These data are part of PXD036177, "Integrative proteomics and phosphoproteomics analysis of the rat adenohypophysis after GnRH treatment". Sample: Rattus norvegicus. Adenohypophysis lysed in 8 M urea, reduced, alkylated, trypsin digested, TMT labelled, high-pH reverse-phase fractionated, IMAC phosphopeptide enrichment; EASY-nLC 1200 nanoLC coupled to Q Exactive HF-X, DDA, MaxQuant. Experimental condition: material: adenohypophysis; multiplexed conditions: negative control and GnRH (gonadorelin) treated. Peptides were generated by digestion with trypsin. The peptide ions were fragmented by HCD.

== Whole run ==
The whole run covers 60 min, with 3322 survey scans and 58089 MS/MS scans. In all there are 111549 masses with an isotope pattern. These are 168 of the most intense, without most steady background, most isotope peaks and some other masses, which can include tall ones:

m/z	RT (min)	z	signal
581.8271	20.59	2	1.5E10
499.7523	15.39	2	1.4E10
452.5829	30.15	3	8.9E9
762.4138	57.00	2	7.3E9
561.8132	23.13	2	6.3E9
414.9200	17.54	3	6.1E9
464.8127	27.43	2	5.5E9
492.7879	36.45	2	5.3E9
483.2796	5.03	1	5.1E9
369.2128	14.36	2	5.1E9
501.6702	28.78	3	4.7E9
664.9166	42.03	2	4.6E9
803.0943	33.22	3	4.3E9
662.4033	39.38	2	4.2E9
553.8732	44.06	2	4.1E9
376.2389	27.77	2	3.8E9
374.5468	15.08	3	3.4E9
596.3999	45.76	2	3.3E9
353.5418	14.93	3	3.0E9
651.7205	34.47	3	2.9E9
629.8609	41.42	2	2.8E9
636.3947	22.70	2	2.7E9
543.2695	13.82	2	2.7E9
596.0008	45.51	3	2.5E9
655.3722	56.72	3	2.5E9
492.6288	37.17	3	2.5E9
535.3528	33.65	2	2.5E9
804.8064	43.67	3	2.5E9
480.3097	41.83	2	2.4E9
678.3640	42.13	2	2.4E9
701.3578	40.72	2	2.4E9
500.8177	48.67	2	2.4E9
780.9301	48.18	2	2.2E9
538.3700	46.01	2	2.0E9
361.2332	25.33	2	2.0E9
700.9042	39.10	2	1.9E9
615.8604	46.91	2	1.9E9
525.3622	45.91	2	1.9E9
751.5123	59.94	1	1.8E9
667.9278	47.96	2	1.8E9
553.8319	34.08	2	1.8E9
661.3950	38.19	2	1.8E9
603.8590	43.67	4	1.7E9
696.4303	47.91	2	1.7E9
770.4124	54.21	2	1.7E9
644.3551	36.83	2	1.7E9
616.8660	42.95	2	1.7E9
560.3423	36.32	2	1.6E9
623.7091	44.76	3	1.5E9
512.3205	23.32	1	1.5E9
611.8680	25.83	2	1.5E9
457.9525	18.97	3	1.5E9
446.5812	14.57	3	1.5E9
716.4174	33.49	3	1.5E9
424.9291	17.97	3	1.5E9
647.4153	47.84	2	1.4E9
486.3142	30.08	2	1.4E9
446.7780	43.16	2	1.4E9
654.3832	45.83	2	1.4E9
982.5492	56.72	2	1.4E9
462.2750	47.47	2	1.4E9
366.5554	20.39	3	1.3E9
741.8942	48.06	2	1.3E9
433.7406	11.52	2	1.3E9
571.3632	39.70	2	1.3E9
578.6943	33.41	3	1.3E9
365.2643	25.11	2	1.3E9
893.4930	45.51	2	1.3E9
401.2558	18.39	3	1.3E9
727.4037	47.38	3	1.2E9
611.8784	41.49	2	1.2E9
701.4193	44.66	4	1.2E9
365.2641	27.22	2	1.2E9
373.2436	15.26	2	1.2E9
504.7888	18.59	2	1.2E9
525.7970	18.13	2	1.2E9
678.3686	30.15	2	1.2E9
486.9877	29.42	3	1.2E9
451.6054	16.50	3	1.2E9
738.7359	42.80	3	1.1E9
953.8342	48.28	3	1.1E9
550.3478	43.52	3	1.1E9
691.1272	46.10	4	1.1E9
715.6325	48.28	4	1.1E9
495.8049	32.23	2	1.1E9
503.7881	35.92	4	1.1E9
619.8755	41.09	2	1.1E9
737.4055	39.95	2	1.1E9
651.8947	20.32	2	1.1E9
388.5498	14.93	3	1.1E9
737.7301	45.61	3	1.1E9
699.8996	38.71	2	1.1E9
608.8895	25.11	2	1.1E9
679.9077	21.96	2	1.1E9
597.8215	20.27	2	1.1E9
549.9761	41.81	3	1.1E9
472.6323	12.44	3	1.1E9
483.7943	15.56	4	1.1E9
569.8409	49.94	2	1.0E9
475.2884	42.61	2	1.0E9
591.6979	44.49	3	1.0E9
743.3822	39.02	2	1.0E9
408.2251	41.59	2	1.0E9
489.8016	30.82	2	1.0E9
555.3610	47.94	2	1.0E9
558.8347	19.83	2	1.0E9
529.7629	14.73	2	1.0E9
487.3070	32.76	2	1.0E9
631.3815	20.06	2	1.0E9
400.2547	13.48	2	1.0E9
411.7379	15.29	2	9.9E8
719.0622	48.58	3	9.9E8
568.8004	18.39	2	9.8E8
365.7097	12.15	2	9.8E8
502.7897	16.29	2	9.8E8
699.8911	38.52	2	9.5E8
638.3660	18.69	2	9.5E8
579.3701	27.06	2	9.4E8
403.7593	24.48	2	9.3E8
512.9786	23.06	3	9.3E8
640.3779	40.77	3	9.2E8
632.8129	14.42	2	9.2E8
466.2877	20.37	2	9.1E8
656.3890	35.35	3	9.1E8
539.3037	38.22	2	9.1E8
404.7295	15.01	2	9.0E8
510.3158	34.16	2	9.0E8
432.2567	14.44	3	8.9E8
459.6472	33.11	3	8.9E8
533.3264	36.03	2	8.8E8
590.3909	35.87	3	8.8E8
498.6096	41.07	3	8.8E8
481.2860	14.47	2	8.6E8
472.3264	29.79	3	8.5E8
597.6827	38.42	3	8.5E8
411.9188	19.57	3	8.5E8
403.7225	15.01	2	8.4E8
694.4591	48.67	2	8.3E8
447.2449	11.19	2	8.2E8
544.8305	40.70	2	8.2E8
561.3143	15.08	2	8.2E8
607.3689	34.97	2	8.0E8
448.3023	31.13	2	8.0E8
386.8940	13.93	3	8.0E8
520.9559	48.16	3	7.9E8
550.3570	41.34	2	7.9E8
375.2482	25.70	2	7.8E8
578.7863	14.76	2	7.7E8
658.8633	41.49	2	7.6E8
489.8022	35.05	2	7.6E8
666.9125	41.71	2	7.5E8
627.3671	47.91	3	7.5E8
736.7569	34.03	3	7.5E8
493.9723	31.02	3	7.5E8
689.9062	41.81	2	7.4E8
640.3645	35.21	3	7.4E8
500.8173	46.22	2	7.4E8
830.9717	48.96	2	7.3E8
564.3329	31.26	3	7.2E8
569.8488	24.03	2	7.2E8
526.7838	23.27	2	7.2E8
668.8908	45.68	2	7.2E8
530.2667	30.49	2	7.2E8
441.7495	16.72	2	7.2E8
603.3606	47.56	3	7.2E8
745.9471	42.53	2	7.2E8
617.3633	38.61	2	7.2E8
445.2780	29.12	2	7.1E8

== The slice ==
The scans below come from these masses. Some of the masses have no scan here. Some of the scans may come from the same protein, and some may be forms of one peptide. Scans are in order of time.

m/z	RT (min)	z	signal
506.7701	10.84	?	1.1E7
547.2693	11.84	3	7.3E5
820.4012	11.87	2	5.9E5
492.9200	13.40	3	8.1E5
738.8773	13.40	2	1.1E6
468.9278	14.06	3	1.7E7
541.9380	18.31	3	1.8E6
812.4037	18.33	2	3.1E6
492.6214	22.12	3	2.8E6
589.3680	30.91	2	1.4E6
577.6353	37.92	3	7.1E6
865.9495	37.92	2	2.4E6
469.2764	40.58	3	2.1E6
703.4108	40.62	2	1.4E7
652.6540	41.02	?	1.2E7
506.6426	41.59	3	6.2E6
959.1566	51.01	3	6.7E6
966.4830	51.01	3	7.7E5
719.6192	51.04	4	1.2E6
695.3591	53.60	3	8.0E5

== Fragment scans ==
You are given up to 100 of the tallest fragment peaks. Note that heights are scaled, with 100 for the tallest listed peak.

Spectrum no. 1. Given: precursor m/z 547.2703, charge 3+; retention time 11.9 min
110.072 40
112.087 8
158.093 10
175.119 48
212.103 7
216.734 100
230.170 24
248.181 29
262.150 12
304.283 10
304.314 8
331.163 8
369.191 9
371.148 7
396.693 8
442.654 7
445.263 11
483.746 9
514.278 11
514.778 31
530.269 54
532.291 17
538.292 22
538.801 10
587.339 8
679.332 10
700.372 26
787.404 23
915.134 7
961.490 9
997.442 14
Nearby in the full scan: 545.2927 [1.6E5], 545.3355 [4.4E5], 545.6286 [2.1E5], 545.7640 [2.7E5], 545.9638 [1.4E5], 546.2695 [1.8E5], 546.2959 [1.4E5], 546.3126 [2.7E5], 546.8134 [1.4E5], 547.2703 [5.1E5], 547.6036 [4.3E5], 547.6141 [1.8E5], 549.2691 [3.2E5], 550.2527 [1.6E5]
Marked peaks: 112.087 imm. R-17; 158.093 y1-17; 175.119 y1; 230.170 cleaved tag; 369.191 y3-17; 445.263 b2; 514.278 b3-18; 530.269 y5; 532.291 b3; 679.332 b4; 700.372 y7; 787.404 y8; 997.442 b8
Top hit: (tmt)-TNSM(ox)SSSGLGSPNR (0.99)
From: CCR4-NOT transcription complex subunit 2 (Cnot2, A6IGN2)

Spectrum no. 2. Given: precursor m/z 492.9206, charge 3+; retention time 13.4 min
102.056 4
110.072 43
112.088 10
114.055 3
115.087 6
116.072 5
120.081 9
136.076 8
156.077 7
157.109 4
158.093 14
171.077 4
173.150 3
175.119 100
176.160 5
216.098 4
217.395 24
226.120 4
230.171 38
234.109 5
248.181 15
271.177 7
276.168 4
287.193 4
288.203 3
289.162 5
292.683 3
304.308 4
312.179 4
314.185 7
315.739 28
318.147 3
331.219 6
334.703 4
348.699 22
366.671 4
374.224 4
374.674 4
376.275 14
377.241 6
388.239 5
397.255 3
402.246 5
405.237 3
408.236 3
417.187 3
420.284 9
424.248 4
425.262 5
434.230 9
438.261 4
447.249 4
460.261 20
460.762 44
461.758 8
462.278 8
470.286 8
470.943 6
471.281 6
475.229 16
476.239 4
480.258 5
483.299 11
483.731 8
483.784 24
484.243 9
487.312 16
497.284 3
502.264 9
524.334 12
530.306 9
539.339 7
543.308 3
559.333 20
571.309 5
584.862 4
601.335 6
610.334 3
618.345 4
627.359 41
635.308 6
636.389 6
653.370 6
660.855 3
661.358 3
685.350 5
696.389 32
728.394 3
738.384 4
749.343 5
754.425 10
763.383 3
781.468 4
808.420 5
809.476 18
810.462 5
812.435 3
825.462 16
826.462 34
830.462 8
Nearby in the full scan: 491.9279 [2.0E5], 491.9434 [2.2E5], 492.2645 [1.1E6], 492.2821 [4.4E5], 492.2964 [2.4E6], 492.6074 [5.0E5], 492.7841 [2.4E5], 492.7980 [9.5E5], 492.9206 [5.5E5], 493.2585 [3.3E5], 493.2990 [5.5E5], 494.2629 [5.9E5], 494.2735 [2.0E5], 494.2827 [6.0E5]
Marked peaks: 112.088 imm. R-17; 157.109 y1-18; 158.093 y1-17; 175.119 y1; 230.171 cleaved tag; 287.193 b1; 289.162 y2; 314.185 y5(2+); 402.246 y3; 434.230 b2; 530.306 y4; 571.309 b4-64; 610.334 y5-17; 627.359 y5; 635.308 b4; 685.350 b5-64; 728.394 y6; 749.343 b5
Top hit: (tmt)-GM(ox)SNNTPQLNR (0.99)
From: CCR4-NOT transcription complex subunit 2 (Cnot2, A6IGN2)

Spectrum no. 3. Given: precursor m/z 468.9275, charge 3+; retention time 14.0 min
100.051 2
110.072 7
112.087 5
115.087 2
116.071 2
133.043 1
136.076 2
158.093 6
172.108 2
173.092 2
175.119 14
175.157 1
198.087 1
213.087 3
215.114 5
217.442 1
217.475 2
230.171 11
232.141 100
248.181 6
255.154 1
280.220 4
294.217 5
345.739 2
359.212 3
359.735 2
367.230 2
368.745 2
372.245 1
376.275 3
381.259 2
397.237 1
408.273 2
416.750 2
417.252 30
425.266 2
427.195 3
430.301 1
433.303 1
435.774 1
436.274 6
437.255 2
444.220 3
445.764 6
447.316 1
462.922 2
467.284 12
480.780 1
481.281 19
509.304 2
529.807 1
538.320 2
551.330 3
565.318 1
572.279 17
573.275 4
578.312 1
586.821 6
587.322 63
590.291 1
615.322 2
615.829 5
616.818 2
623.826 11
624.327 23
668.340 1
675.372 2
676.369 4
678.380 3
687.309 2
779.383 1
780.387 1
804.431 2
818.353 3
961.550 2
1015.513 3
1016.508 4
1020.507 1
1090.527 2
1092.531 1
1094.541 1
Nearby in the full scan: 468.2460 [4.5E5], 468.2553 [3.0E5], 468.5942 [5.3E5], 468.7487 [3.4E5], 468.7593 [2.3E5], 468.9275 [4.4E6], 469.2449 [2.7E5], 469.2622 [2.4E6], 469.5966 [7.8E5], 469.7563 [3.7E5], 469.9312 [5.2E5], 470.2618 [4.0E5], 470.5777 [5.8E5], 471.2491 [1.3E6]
Marked peaks: 112.087 imm. R-17; 158.093 y1-17; 175.119 y1; 213.087 internal PD; 215.114 y2-17; 230.171 cleaved tag; 232.141 y2; 294.217 b1(2+); 359.735 b2(2+); 417.252 b3(2+); 427.195 y4-17; 437.255 b4-17(2+); 444.220 y4; 445.764 b4(2+); 462.922 p-18(3+); 481.281 b5(2+); 529.807 b6(2+); 572.279 y6; 578.312 b7-18(2+); 587.322 b7(2+); 615.829 b8(2+); 687.309 y7; 818.353 y8; 961.550 b5
Top hit: (tmt)-K(tmt)MDGAPDGR (0.99)
From: SWI/SNF related, matrix associated, actin dependent regulator of chromatin, subfamily a, member 5 (Smarca5, A0A8I5ZQQ5)

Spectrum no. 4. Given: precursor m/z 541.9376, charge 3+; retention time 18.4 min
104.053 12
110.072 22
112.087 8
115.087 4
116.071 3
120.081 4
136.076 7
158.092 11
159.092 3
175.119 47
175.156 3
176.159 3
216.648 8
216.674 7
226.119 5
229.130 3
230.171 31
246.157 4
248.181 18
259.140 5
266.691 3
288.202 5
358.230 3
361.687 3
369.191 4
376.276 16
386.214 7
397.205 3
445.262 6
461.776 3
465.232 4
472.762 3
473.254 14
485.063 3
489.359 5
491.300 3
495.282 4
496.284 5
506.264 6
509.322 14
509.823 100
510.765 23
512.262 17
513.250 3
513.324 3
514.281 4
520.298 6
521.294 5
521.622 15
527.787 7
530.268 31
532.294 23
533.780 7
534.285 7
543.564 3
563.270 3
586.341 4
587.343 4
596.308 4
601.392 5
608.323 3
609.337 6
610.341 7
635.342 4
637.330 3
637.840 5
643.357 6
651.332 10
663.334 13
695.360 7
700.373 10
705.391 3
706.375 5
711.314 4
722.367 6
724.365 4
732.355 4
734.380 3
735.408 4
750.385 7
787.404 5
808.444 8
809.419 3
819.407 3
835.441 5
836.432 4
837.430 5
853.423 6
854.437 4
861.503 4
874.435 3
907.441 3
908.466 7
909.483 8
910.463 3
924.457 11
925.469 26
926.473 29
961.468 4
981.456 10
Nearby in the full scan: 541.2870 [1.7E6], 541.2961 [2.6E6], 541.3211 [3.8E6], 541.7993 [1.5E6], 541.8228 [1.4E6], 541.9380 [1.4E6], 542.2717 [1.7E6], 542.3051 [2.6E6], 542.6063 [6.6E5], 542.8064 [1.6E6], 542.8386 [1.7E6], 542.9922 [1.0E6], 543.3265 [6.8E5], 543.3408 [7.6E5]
Compared with scan 1, the neutral mass is about 16.00 Da lighter. Shared peaks include that scan's b2, b3, y1, y5, y7 and y8. Moved by the same mass: scan 1's b4 to 663.334, b8 to 981.456.
Marked peaks: 104.053 imm. M; 112.087 imm. R-17; 158.092 y1-17; 175.119 y1; 230.171 cleaved tag; 369.191 y3-17; 386.214 y3; 445.262 b2; 473.254 y4; 512.262 y5-18; 513.250 y5-17; 514.281 b3-18; 530.268 y5; 532.294 b3; 635.342 a4; 643.357 y6; 663.334 b4; 700.373 y7; 732.355 b5-18; 787.404 y8; 874.435 y9; 961.468 y10; 981.456 b8
Top hit: (tmt)-TNSMSSSGLGSPNR (0.99)
From: CCR4-NOT transcription complex subunit 2 (Cnot2, A6IGN2)
Likely co-fragmented peptide: (tmt)-SQYSLTR [z=2] - 608.323 b3; 695.360 b4; 808.444 b5; 909.483 b6

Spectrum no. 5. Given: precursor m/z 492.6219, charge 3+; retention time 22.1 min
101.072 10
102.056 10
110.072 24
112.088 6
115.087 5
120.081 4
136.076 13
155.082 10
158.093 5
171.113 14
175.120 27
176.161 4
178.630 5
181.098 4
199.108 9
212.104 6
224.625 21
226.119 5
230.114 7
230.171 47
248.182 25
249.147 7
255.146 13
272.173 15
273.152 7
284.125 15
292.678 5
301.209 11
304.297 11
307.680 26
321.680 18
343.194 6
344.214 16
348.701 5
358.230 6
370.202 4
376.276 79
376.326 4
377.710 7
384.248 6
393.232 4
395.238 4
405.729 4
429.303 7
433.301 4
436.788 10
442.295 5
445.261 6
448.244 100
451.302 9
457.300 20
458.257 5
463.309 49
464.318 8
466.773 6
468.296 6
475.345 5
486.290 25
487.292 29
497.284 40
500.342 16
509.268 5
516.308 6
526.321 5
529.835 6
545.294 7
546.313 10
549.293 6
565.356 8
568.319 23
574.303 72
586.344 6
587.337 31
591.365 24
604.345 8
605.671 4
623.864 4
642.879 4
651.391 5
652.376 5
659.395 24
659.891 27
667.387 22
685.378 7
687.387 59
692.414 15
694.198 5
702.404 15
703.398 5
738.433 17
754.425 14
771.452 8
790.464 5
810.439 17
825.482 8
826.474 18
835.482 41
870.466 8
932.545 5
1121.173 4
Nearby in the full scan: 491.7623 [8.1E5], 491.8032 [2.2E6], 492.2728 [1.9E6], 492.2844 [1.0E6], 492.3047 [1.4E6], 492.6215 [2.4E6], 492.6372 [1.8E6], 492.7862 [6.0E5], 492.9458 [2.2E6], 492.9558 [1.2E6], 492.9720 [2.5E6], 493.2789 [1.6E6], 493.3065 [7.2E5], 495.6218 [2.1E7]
Marked peaks: 101.072 imm. Q; 102.056 imm. E; 230.171 cleaved tag; 358.230 b1; 376.276 y1; 395.238 y5(2+); 445.261 b2; 463.309 y2; 546.313 a3; 574.303 b3; 591.365 y3; 659.395 a4; 687.387 b4; 692.414 y4; 738.433 p(2+); 771.452 y5-18
Top hit: (tmt)-QSELPTQSK(tmt) (0.99)
From: CCR4-NOT transcription complex subunit 11 (Cnot11, B0BNA9)

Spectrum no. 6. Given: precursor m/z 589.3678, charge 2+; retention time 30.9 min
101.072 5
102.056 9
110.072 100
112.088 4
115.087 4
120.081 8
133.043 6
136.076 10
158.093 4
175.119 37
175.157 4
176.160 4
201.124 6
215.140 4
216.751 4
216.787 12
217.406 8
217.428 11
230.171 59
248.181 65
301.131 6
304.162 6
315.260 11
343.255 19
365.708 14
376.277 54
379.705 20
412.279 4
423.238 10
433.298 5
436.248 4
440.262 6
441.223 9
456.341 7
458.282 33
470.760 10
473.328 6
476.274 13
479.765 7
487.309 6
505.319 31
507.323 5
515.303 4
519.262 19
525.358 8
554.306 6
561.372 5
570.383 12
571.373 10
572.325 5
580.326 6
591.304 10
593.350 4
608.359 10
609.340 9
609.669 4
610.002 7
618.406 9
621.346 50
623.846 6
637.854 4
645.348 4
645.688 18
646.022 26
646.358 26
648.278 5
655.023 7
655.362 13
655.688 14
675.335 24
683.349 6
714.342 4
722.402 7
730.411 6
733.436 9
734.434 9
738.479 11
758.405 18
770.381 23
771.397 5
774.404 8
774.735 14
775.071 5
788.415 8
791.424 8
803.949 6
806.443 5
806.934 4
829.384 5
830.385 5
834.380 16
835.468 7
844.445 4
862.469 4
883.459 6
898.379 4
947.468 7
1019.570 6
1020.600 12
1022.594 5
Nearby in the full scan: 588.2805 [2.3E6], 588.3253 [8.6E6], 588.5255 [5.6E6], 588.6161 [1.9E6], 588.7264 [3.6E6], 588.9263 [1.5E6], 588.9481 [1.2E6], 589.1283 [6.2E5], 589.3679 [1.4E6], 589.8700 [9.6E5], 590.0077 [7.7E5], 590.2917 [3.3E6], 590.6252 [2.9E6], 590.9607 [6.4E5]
Marked peaks: 112.088 imm. R-17; 158.093 y1-17; 175.119 y1; 230.171 cleaved tag; 315.260 a1; 343.255 b1; 423.238 y4-17; 440.262 y4; 456.341 b2; 570.383 b3; 608.359 y6; 722.402 y7; 738.479 b5; 835.468 y8
Top hit: (tmt)-LLNPAPPAR (0.55); or none of these (0.45)
From: CCR4-NOT transcription complex subunit 11 (Cnot11, B0BNA9), if the peptide is right

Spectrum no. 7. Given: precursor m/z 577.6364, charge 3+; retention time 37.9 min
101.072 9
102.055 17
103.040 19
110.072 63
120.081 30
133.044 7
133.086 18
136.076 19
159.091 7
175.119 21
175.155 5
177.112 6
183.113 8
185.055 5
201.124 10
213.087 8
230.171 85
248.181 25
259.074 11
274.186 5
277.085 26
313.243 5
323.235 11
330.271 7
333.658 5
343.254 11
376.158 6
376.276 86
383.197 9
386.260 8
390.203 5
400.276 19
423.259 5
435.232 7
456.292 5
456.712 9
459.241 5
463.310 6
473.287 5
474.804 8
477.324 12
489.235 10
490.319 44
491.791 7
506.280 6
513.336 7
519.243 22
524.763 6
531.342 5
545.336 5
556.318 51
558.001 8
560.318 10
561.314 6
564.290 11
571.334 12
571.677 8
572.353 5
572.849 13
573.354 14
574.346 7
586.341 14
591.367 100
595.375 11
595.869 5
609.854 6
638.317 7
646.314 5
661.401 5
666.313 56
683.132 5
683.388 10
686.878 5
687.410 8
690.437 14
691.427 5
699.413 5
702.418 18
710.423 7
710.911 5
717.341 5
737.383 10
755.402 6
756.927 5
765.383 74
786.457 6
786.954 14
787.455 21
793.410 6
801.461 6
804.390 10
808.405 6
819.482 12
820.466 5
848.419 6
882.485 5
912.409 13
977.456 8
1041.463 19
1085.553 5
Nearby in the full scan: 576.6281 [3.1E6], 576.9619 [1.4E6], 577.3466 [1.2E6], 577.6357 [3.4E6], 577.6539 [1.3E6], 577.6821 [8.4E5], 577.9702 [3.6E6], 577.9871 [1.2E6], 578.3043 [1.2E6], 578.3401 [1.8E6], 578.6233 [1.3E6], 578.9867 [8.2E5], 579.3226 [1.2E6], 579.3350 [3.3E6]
Marked peaks: 102.055 imm. E; 120.081 imm. F; 133.044 imm. C(cam); 230.171 cleaved tag; 376.276 y1; 390.203 b1; 473.287 y2-17; 490.319 y2; 519.243 b2; 573.354 y3-18; 574.346 y3-17; 591.367 y3; 638.317 a3; 666.313 b3; 690.437 y4; 737.383 a4; 765.383 b4; 801.461 y5-18; 819.482 y5; 848.419 b5-64; 912.409 b5; 977.456 b6-64; 1041.463 b6
Top hit: (tmt)-C(cam)EFVM(ox)EVTNK(tmt) (0.99)
From: UTP--glucose-1-phosphate uridylyltransferase (Ugp2, A0A9K3Y8H8)

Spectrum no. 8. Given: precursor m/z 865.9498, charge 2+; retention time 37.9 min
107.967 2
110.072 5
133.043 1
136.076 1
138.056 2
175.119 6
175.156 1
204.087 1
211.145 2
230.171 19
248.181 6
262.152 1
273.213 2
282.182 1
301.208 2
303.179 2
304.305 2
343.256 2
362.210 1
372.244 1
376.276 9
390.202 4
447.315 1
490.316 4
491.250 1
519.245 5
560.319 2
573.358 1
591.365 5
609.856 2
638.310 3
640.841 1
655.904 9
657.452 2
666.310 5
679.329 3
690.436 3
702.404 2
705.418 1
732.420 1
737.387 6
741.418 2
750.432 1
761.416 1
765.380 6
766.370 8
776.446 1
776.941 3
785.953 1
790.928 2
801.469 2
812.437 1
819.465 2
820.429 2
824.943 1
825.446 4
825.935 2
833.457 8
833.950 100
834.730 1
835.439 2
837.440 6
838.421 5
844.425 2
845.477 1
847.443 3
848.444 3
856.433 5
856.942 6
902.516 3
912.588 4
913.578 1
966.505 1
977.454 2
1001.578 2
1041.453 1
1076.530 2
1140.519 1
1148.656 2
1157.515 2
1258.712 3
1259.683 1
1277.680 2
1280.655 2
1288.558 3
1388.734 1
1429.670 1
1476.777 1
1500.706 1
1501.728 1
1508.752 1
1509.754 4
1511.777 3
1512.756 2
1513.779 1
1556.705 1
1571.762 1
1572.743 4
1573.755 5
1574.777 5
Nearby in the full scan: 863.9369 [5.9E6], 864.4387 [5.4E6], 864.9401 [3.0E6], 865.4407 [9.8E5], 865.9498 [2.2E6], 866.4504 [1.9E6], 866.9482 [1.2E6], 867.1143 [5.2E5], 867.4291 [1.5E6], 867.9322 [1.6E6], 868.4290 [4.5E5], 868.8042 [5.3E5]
Same neutral mass as scan 7, at another charge and at about the same time. Recurring here: that scan's b3, b4, b6, y1, y2, y3, y4 and y5.
Marked peaks: 133.043 imm. C(cam); 230.171 cleaved tag; 362.210 a1; 376.276 y1; 390.202 b1; 490.316 y2; 491.250 a2; 519.245 b2; 573.358 y3-18; 591.365 y3; 638.310 a3; 666.310 b3; 690.436 y4; 737.387 a4; 765.380 b4; 801.469 y5-18; 819.465 y5; 833.950 p-64(2+); 856.942 p-18(2+); 902.516 y6-64; 966.505 y6; 977.454 b6-64; 1001.578 y7-64; 1041.453 b6; 1076.530 b7-64; 1140.519 b7
Top hit: (tmt)-C(cam)EFVM(ox)EVTNK(tmt) (0.99)
From: UTP--glucose-1-phosphate uridylyltransferase (Ugp2, A0A9K3Y8H8)

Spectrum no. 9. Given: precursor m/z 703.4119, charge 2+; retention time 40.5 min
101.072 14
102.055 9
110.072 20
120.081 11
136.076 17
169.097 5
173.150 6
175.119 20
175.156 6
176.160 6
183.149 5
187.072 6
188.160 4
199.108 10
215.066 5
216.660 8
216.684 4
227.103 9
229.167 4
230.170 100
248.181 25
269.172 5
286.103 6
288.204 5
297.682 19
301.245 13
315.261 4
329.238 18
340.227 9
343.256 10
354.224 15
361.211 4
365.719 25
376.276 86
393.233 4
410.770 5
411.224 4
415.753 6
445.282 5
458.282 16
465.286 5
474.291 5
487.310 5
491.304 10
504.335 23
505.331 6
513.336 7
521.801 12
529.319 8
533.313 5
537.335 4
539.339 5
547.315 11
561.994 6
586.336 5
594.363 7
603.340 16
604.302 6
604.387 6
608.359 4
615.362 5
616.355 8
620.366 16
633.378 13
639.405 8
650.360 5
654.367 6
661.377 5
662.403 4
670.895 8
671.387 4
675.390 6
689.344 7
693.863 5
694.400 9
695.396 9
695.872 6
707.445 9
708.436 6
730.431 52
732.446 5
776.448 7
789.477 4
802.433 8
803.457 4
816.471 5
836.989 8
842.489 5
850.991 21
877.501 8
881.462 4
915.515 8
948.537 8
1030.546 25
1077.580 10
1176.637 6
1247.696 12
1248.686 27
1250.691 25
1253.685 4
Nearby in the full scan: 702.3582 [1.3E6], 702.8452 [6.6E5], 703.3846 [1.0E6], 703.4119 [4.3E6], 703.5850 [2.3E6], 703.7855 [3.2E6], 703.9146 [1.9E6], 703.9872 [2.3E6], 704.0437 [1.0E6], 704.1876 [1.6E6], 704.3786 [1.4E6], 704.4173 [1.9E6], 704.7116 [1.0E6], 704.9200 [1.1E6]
Marked peaks: 102.055 imm. E; 230.170 cleaved tag; 301.245 a1; 329.238 b1; 376.276 y1; 458.282 b2; 491.304 y2; 529.319 b3; 604.387 y3; 689.344 b4; 694.400 p-18(2+); 802.433 b5; 877.501 y5; 915.515 b6; 948.537 y6; 1030.546 b7; 1077.580 y7
Top hit: (tmt)-VEAC(cam)LLDK(tmt) (0.99)
From: Gamma-interferon-inducible lysosomal thiol reductase (Ifi30, Q499T2)

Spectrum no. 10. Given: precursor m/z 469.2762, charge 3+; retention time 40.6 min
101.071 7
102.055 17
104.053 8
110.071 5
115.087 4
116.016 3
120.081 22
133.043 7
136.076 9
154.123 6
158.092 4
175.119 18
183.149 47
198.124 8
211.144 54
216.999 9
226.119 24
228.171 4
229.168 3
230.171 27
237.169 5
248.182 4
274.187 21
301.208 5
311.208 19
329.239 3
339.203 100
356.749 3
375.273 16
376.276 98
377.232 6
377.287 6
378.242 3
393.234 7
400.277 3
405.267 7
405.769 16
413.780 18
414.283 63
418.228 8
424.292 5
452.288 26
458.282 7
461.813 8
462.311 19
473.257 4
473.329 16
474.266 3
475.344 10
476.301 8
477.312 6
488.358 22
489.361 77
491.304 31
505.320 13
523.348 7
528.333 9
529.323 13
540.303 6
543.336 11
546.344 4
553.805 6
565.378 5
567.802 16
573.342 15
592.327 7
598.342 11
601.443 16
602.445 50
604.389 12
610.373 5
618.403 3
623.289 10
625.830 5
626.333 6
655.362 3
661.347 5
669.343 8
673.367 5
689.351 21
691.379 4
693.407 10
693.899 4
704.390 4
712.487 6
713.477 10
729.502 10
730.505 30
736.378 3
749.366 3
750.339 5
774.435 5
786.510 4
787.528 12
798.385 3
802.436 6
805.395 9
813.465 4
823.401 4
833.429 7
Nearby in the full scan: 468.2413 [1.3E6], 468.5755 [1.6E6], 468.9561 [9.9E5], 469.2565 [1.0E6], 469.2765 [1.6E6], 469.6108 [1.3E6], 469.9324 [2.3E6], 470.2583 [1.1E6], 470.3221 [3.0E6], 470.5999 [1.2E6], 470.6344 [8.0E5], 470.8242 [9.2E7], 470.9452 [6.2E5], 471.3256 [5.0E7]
The same neutral mass as scan 9, in a different charge state and at about the same time. Shared peaks include scan 9's b1, b2, b3, b4, b5, y1, y2 and y3.
Marked peaks: 102.055 imm. E; 133.043 imm. C(cam); 230.171 cleaved tag; 329.239 b1; 376.276 y1; 458.282 b2; 491.304 y2; 529.323 b3; 604.389 y3; 689.351 b4; 774.435 a5; 802.436 b5
Top hit: (tmt)-VEAC(cam)LLDK(tmt) (0.90)
From: Gamma-interferon-inducible lysosomal thiol reductase (Ifi30, Q499T2)

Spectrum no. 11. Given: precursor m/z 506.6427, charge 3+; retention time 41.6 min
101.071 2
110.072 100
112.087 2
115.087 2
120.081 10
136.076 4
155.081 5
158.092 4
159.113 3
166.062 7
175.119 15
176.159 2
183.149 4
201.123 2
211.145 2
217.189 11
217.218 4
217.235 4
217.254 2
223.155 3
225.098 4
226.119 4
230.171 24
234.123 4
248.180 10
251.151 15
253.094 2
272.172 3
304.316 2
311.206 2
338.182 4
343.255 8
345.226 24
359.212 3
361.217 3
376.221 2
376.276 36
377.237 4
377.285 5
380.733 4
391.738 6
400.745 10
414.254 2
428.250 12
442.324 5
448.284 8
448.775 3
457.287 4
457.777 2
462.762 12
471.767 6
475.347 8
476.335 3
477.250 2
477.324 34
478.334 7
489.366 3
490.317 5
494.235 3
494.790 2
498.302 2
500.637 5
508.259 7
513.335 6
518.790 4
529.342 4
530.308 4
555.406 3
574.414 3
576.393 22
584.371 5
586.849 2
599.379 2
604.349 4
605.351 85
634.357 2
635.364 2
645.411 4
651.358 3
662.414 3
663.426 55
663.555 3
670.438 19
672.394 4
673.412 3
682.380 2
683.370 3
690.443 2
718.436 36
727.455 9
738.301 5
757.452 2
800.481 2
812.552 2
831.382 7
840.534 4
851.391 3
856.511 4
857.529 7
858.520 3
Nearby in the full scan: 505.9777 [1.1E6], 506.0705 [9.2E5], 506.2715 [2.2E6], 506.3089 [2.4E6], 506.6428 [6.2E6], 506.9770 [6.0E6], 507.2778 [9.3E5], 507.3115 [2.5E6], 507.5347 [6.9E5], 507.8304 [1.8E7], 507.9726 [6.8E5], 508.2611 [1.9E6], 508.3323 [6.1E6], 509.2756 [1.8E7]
Marked peaks: 110.072 imm. H; 120.081 imm. F; 201.123 internal VT; 223.155 internal IH-28; 225.098 internal HS; 230.171 cleaved tag; 251.151 internal IH; 338.182 internal IHS; 376.276 y1; 377.237 b1; 391.738 y5-18(2+); 400.745 y5(2+); 428.250 b5(2+); 448.284 y6-18(2+); 448.775 y6-17(2+); 457.287 y6(2+); 462.762 b6-18(2+); 471.767 b6(2+); 477.324 y2; 500.637 p-18(3+); 576.393 y3; 605.351 b3; 645.411 y4-18; 663.426 y4; 690.443 a4; 718.436 b4; 800.481 y5
Top hit: (tmt)-FLDIHSVTK(tmt) (0.99)
From: Unc-79 homolog, NALCN channel complex subunit (Unc79, A0A8I5ZNV0)

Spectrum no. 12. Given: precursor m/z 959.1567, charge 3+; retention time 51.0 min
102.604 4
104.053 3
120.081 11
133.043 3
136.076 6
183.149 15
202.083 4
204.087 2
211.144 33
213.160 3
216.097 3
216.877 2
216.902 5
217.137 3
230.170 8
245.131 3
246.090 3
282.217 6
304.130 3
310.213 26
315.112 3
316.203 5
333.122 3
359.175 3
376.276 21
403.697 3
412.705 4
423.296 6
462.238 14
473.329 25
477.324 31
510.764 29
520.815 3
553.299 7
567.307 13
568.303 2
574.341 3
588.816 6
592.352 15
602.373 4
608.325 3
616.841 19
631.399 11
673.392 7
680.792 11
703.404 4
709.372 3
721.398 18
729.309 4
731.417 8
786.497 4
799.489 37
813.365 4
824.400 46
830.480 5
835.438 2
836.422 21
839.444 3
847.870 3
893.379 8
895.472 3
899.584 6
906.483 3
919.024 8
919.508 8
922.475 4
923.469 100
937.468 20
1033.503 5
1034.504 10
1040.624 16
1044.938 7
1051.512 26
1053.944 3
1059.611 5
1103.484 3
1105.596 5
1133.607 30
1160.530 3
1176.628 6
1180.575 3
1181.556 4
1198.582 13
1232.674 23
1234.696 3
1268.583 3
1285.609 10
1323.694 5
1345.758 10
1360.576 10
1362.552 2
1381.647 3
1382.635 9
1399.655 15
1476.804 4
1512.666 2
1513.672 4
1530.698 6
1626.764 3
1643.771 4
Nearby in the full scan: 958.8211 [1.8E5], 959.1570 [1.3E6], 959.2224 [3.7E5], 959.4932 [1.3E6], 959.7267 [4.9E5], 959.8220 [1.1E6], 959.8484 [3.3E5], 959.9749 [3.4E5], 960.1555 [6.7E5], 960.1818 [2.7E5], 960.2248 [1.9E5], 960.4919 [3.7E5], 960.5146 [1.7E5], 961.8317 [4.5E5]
Marked peaks: 104.053 imm. M; 120.081 imm. F; 136.076 imm. Y; 183.149 internal PL-28; 202.083 internal NS; 211.144 internal PL; 213.160 internal LV; 216.097 internal NT; 217.137 internal LM-28; 230.170 cleaved tag; 245.131 internal LM; 246.090 internal MN; 310.213 internal VPL; 315.112 internal MNS-18; 333.122 internal MNS; 359.175 internal LMN; 376.276 y1; 423.296 internal PLVL; 477.324 y2; 574.341 y3-18; 592.352 y3; 608.325 b3; 709.372 b4; 721.398 y4; 824.400 b5; 836.422 y5; 895.472 a6; 923.469 b6; 937.468 y6; 1033.503 y7-18; 1051.512 y7; 1133.607 b8; 1180.575 y8-18; 1181.556 y8-17; 1198.582 y8; 1232.674 b9; 1268.583 y9-17; 1285.609 y9; 1345.758 b10; 1381.647 y10-18; 1382.635 y10-17; 1399.655 y10; 1476.804 b11; 1513.672 y11-17; 1530.698 y11; 1626.764 y12-17; 1643.771 y12
Top hit: (tmt)-TYNTDVPLVLMNSFNTDEDTK(tmt) (0.99)
From: UTP--glucose-1-phosphate uridylyltransferase (Ugp2, A0A9K3Y8H8)

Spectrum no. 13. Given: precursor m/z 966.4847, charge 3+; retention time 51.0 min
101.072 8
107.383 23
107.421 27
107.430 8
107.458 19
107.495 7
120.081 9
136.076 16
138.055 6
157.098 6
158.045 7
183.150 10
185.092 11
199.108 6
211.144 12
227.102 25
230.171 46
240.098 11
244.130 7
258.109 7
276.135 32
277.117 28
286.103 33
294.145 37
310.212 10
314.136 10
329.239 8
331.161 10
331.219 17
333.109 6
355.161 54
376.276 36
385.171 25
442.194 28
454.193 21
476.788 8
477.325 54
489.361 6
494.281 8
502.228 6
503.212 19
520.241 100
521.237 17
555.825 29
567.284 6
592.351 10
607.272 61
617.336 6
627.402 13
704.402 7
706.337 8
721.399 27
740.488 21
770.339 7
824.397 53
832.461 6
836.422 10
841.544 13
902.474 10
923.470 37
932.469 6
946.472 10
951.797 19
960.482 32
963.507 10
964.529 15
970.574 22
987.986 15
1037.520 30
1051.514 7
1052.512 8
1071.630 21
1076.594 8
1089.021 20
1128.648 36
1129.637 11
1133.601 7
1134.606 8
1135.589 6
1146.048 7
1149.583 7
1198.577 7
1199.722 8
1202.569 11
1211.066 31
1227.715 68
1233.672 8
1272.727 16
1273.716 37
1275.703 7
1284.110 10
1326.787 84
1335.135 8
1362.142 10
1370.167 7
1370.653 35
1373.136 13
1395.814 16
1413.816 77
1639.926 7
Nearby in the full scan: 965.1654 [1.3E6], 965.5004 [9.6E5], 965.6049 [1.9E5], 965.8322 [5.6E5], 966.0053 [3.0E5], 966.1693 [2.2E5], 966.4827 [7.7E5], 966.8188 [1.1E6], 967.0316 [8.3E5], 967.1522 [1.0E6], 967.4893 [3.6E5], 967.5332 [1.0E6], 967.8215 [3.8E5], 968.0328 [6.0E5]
Marked peaks: none made
Top hit: not identified

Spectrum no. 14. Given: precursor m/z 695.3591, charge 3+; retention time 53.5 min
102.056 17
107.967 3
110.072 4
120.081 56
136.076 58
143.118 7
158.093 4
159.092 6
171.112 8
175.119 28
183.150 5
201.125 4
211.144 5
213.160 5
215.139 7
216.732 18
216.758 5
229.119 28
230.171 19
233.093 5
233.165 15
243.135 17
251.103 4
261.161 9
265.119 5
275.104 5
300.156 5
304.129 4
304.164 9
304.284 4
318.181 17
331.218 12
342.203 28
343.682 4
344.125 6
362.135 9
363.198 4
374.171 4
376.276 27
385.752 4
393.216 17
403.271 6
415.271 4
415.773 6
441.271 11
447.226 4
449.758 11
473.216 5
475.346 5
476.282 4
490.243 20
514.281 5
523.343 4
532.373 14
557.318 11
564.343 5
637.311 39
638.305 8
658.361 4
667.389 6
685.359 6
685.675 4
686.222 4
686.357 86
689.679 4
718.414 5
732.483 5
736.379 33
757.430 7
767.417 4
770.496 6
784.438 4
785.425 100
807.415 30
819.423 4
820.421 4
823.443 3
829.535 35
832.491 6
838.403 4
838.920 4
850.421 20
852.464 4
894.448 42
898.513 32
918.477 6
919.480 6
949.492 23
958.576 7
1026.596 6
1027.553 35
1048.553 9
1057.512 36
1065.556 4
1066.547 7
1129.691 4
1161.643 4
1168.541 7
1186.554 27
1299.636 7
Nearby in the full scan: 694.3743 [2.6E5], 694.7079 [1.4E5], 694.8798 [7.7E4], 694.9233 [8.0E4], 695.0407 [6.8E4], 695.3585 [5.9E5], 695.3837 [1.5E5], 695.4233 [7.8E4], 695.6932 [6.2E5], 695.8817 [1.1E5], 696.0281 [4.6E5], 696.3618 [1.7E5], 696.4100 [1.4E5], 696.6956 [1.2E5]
Marked peaks: 102.056 imm. E; 120.081 imm. F; 136.076 imm. Y; 143.118 internal AV-28; 158.093 y1-17; 159.092 imm. W; 171.112 internal AV; 175.119 y1; 201.125 internal EV-28; 213.160 internal VI; 215.139 internal IE-28; 229.119 internal EV; 230.171 cleaved tag; 233.093 internal YS-18; 243.135 internal IE; 251.103 internal YS; 304.164 y2; 318.181 internal AVF; 331.218 b1; 342.203 internal EVI; 473.216 y3-17; 490.243 y3; 557.318 b3; 637.311 y4; 658.361 a4; 686.357 b4; 689.679 p-17(3+); 736.379 y5; 757.430 a5; 767.417 b5-18; 785.425 b5; 807.415 y6; 894.448 y7; 898.513 b6; 1027.553 b7; 1057.512 y8; 1168.541 y9-18; 1186.554 y9; 1299.636 y10
Top hit: (tmt)-TPEEVIEYSAVFWER (0.99)
From: SWI/SNF related, matrix associated, actin dependent regulator of chromatin, subfamily a, member 5 (Smarca5, A0A8I5ZQQ5)

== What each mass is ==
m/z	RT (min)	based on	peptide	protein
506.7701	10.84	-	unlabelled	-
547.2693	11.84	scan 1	(tmt)-TNSM(ox)SSSGLGSPNR	Cnot2
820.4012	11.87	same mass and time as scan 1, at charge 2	(tmt)-TNSM(ox)SSSGLGSPNR	Cnot2
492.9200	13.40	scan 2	(tmt)-GM(ox)SNNTPQLNR	Cnot2
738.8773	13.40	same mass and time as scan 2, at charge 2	(tmt)-GM(ox)SNNTPQLNR	Cnot2
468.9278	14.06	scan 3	(tmt)-K(tmt)MDGAPDGR	Smarca5
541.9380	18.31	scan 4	(tmt)-TNSMSSSGLGSPNR	Cnot2
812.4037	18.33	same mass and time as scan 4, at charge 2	(tmt)-TNSMSSSGLGSPNR	Cnot2
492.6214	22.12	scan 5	(tmt)-QSELPTQSK(tmt)	Cnot11
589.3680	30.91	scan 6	(tmt)-LLNPAPPAR (uncertain)	Cnot11, if the peptide is right
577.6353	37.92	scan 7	(tmt)-C(cam)EFVM(ox)EVTNK(tmt)	Ugp2
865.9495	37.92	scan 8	(tmt)-C(cam)EFVM(ox)EVTNK(tmt)	Ugp2
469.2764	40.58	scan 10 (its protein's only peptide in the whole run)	(tmt)-VEAC(cam)LLDK(tmt)	Ifi30 (rests on one peptide)
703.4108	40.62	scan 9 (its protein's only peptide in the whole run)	(tmt)-VEAC(cam)LLDK(tmt)	Ifi30 (rests on one peptide)
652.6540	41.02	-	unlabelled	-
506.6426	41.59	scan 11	(tmt)-FLDIHSVTK(tmt)	Unc79
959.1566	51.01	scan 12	(tmt)-TYNTDVPLVLMNSFNTDEDTK(tmt)	Ugp2
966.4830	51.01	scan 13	unlabelled	-
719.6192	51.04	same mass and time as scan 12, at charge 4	(tmt)-TYNTDVPLVLMNSFNTDEDTK(tmt)	Ugp2
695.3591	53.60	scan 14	(tmt)-TPEEVIEYSAVFWER	Smarca5

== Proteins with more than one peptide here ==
- Scans 1, 2 and 4: 2 peptides of CCR4-NOT transcription complex subunit 2 (Cnot2, A6IGN2). These scans cover residues 25-35 and 92-105 of its 477 residues.
- Scans 3 and 14: 2 peptides of SWI/SNF related, matrix associated, actin dependent regulator of chromatin, subfamily a, member 5 (Smarca5, A0A8I5ZQQ5). These scans cover residues 875-889 and 1035-1043 of its 1051 residues.
- Scans 7, 8 and 12: 2 peptides of UTP--glucose-1-phosphate uridylyltransferase (Ugp2, A0A9K3Y8H8). These scans cover residues 152-172 and 276-285 of its 508 residues.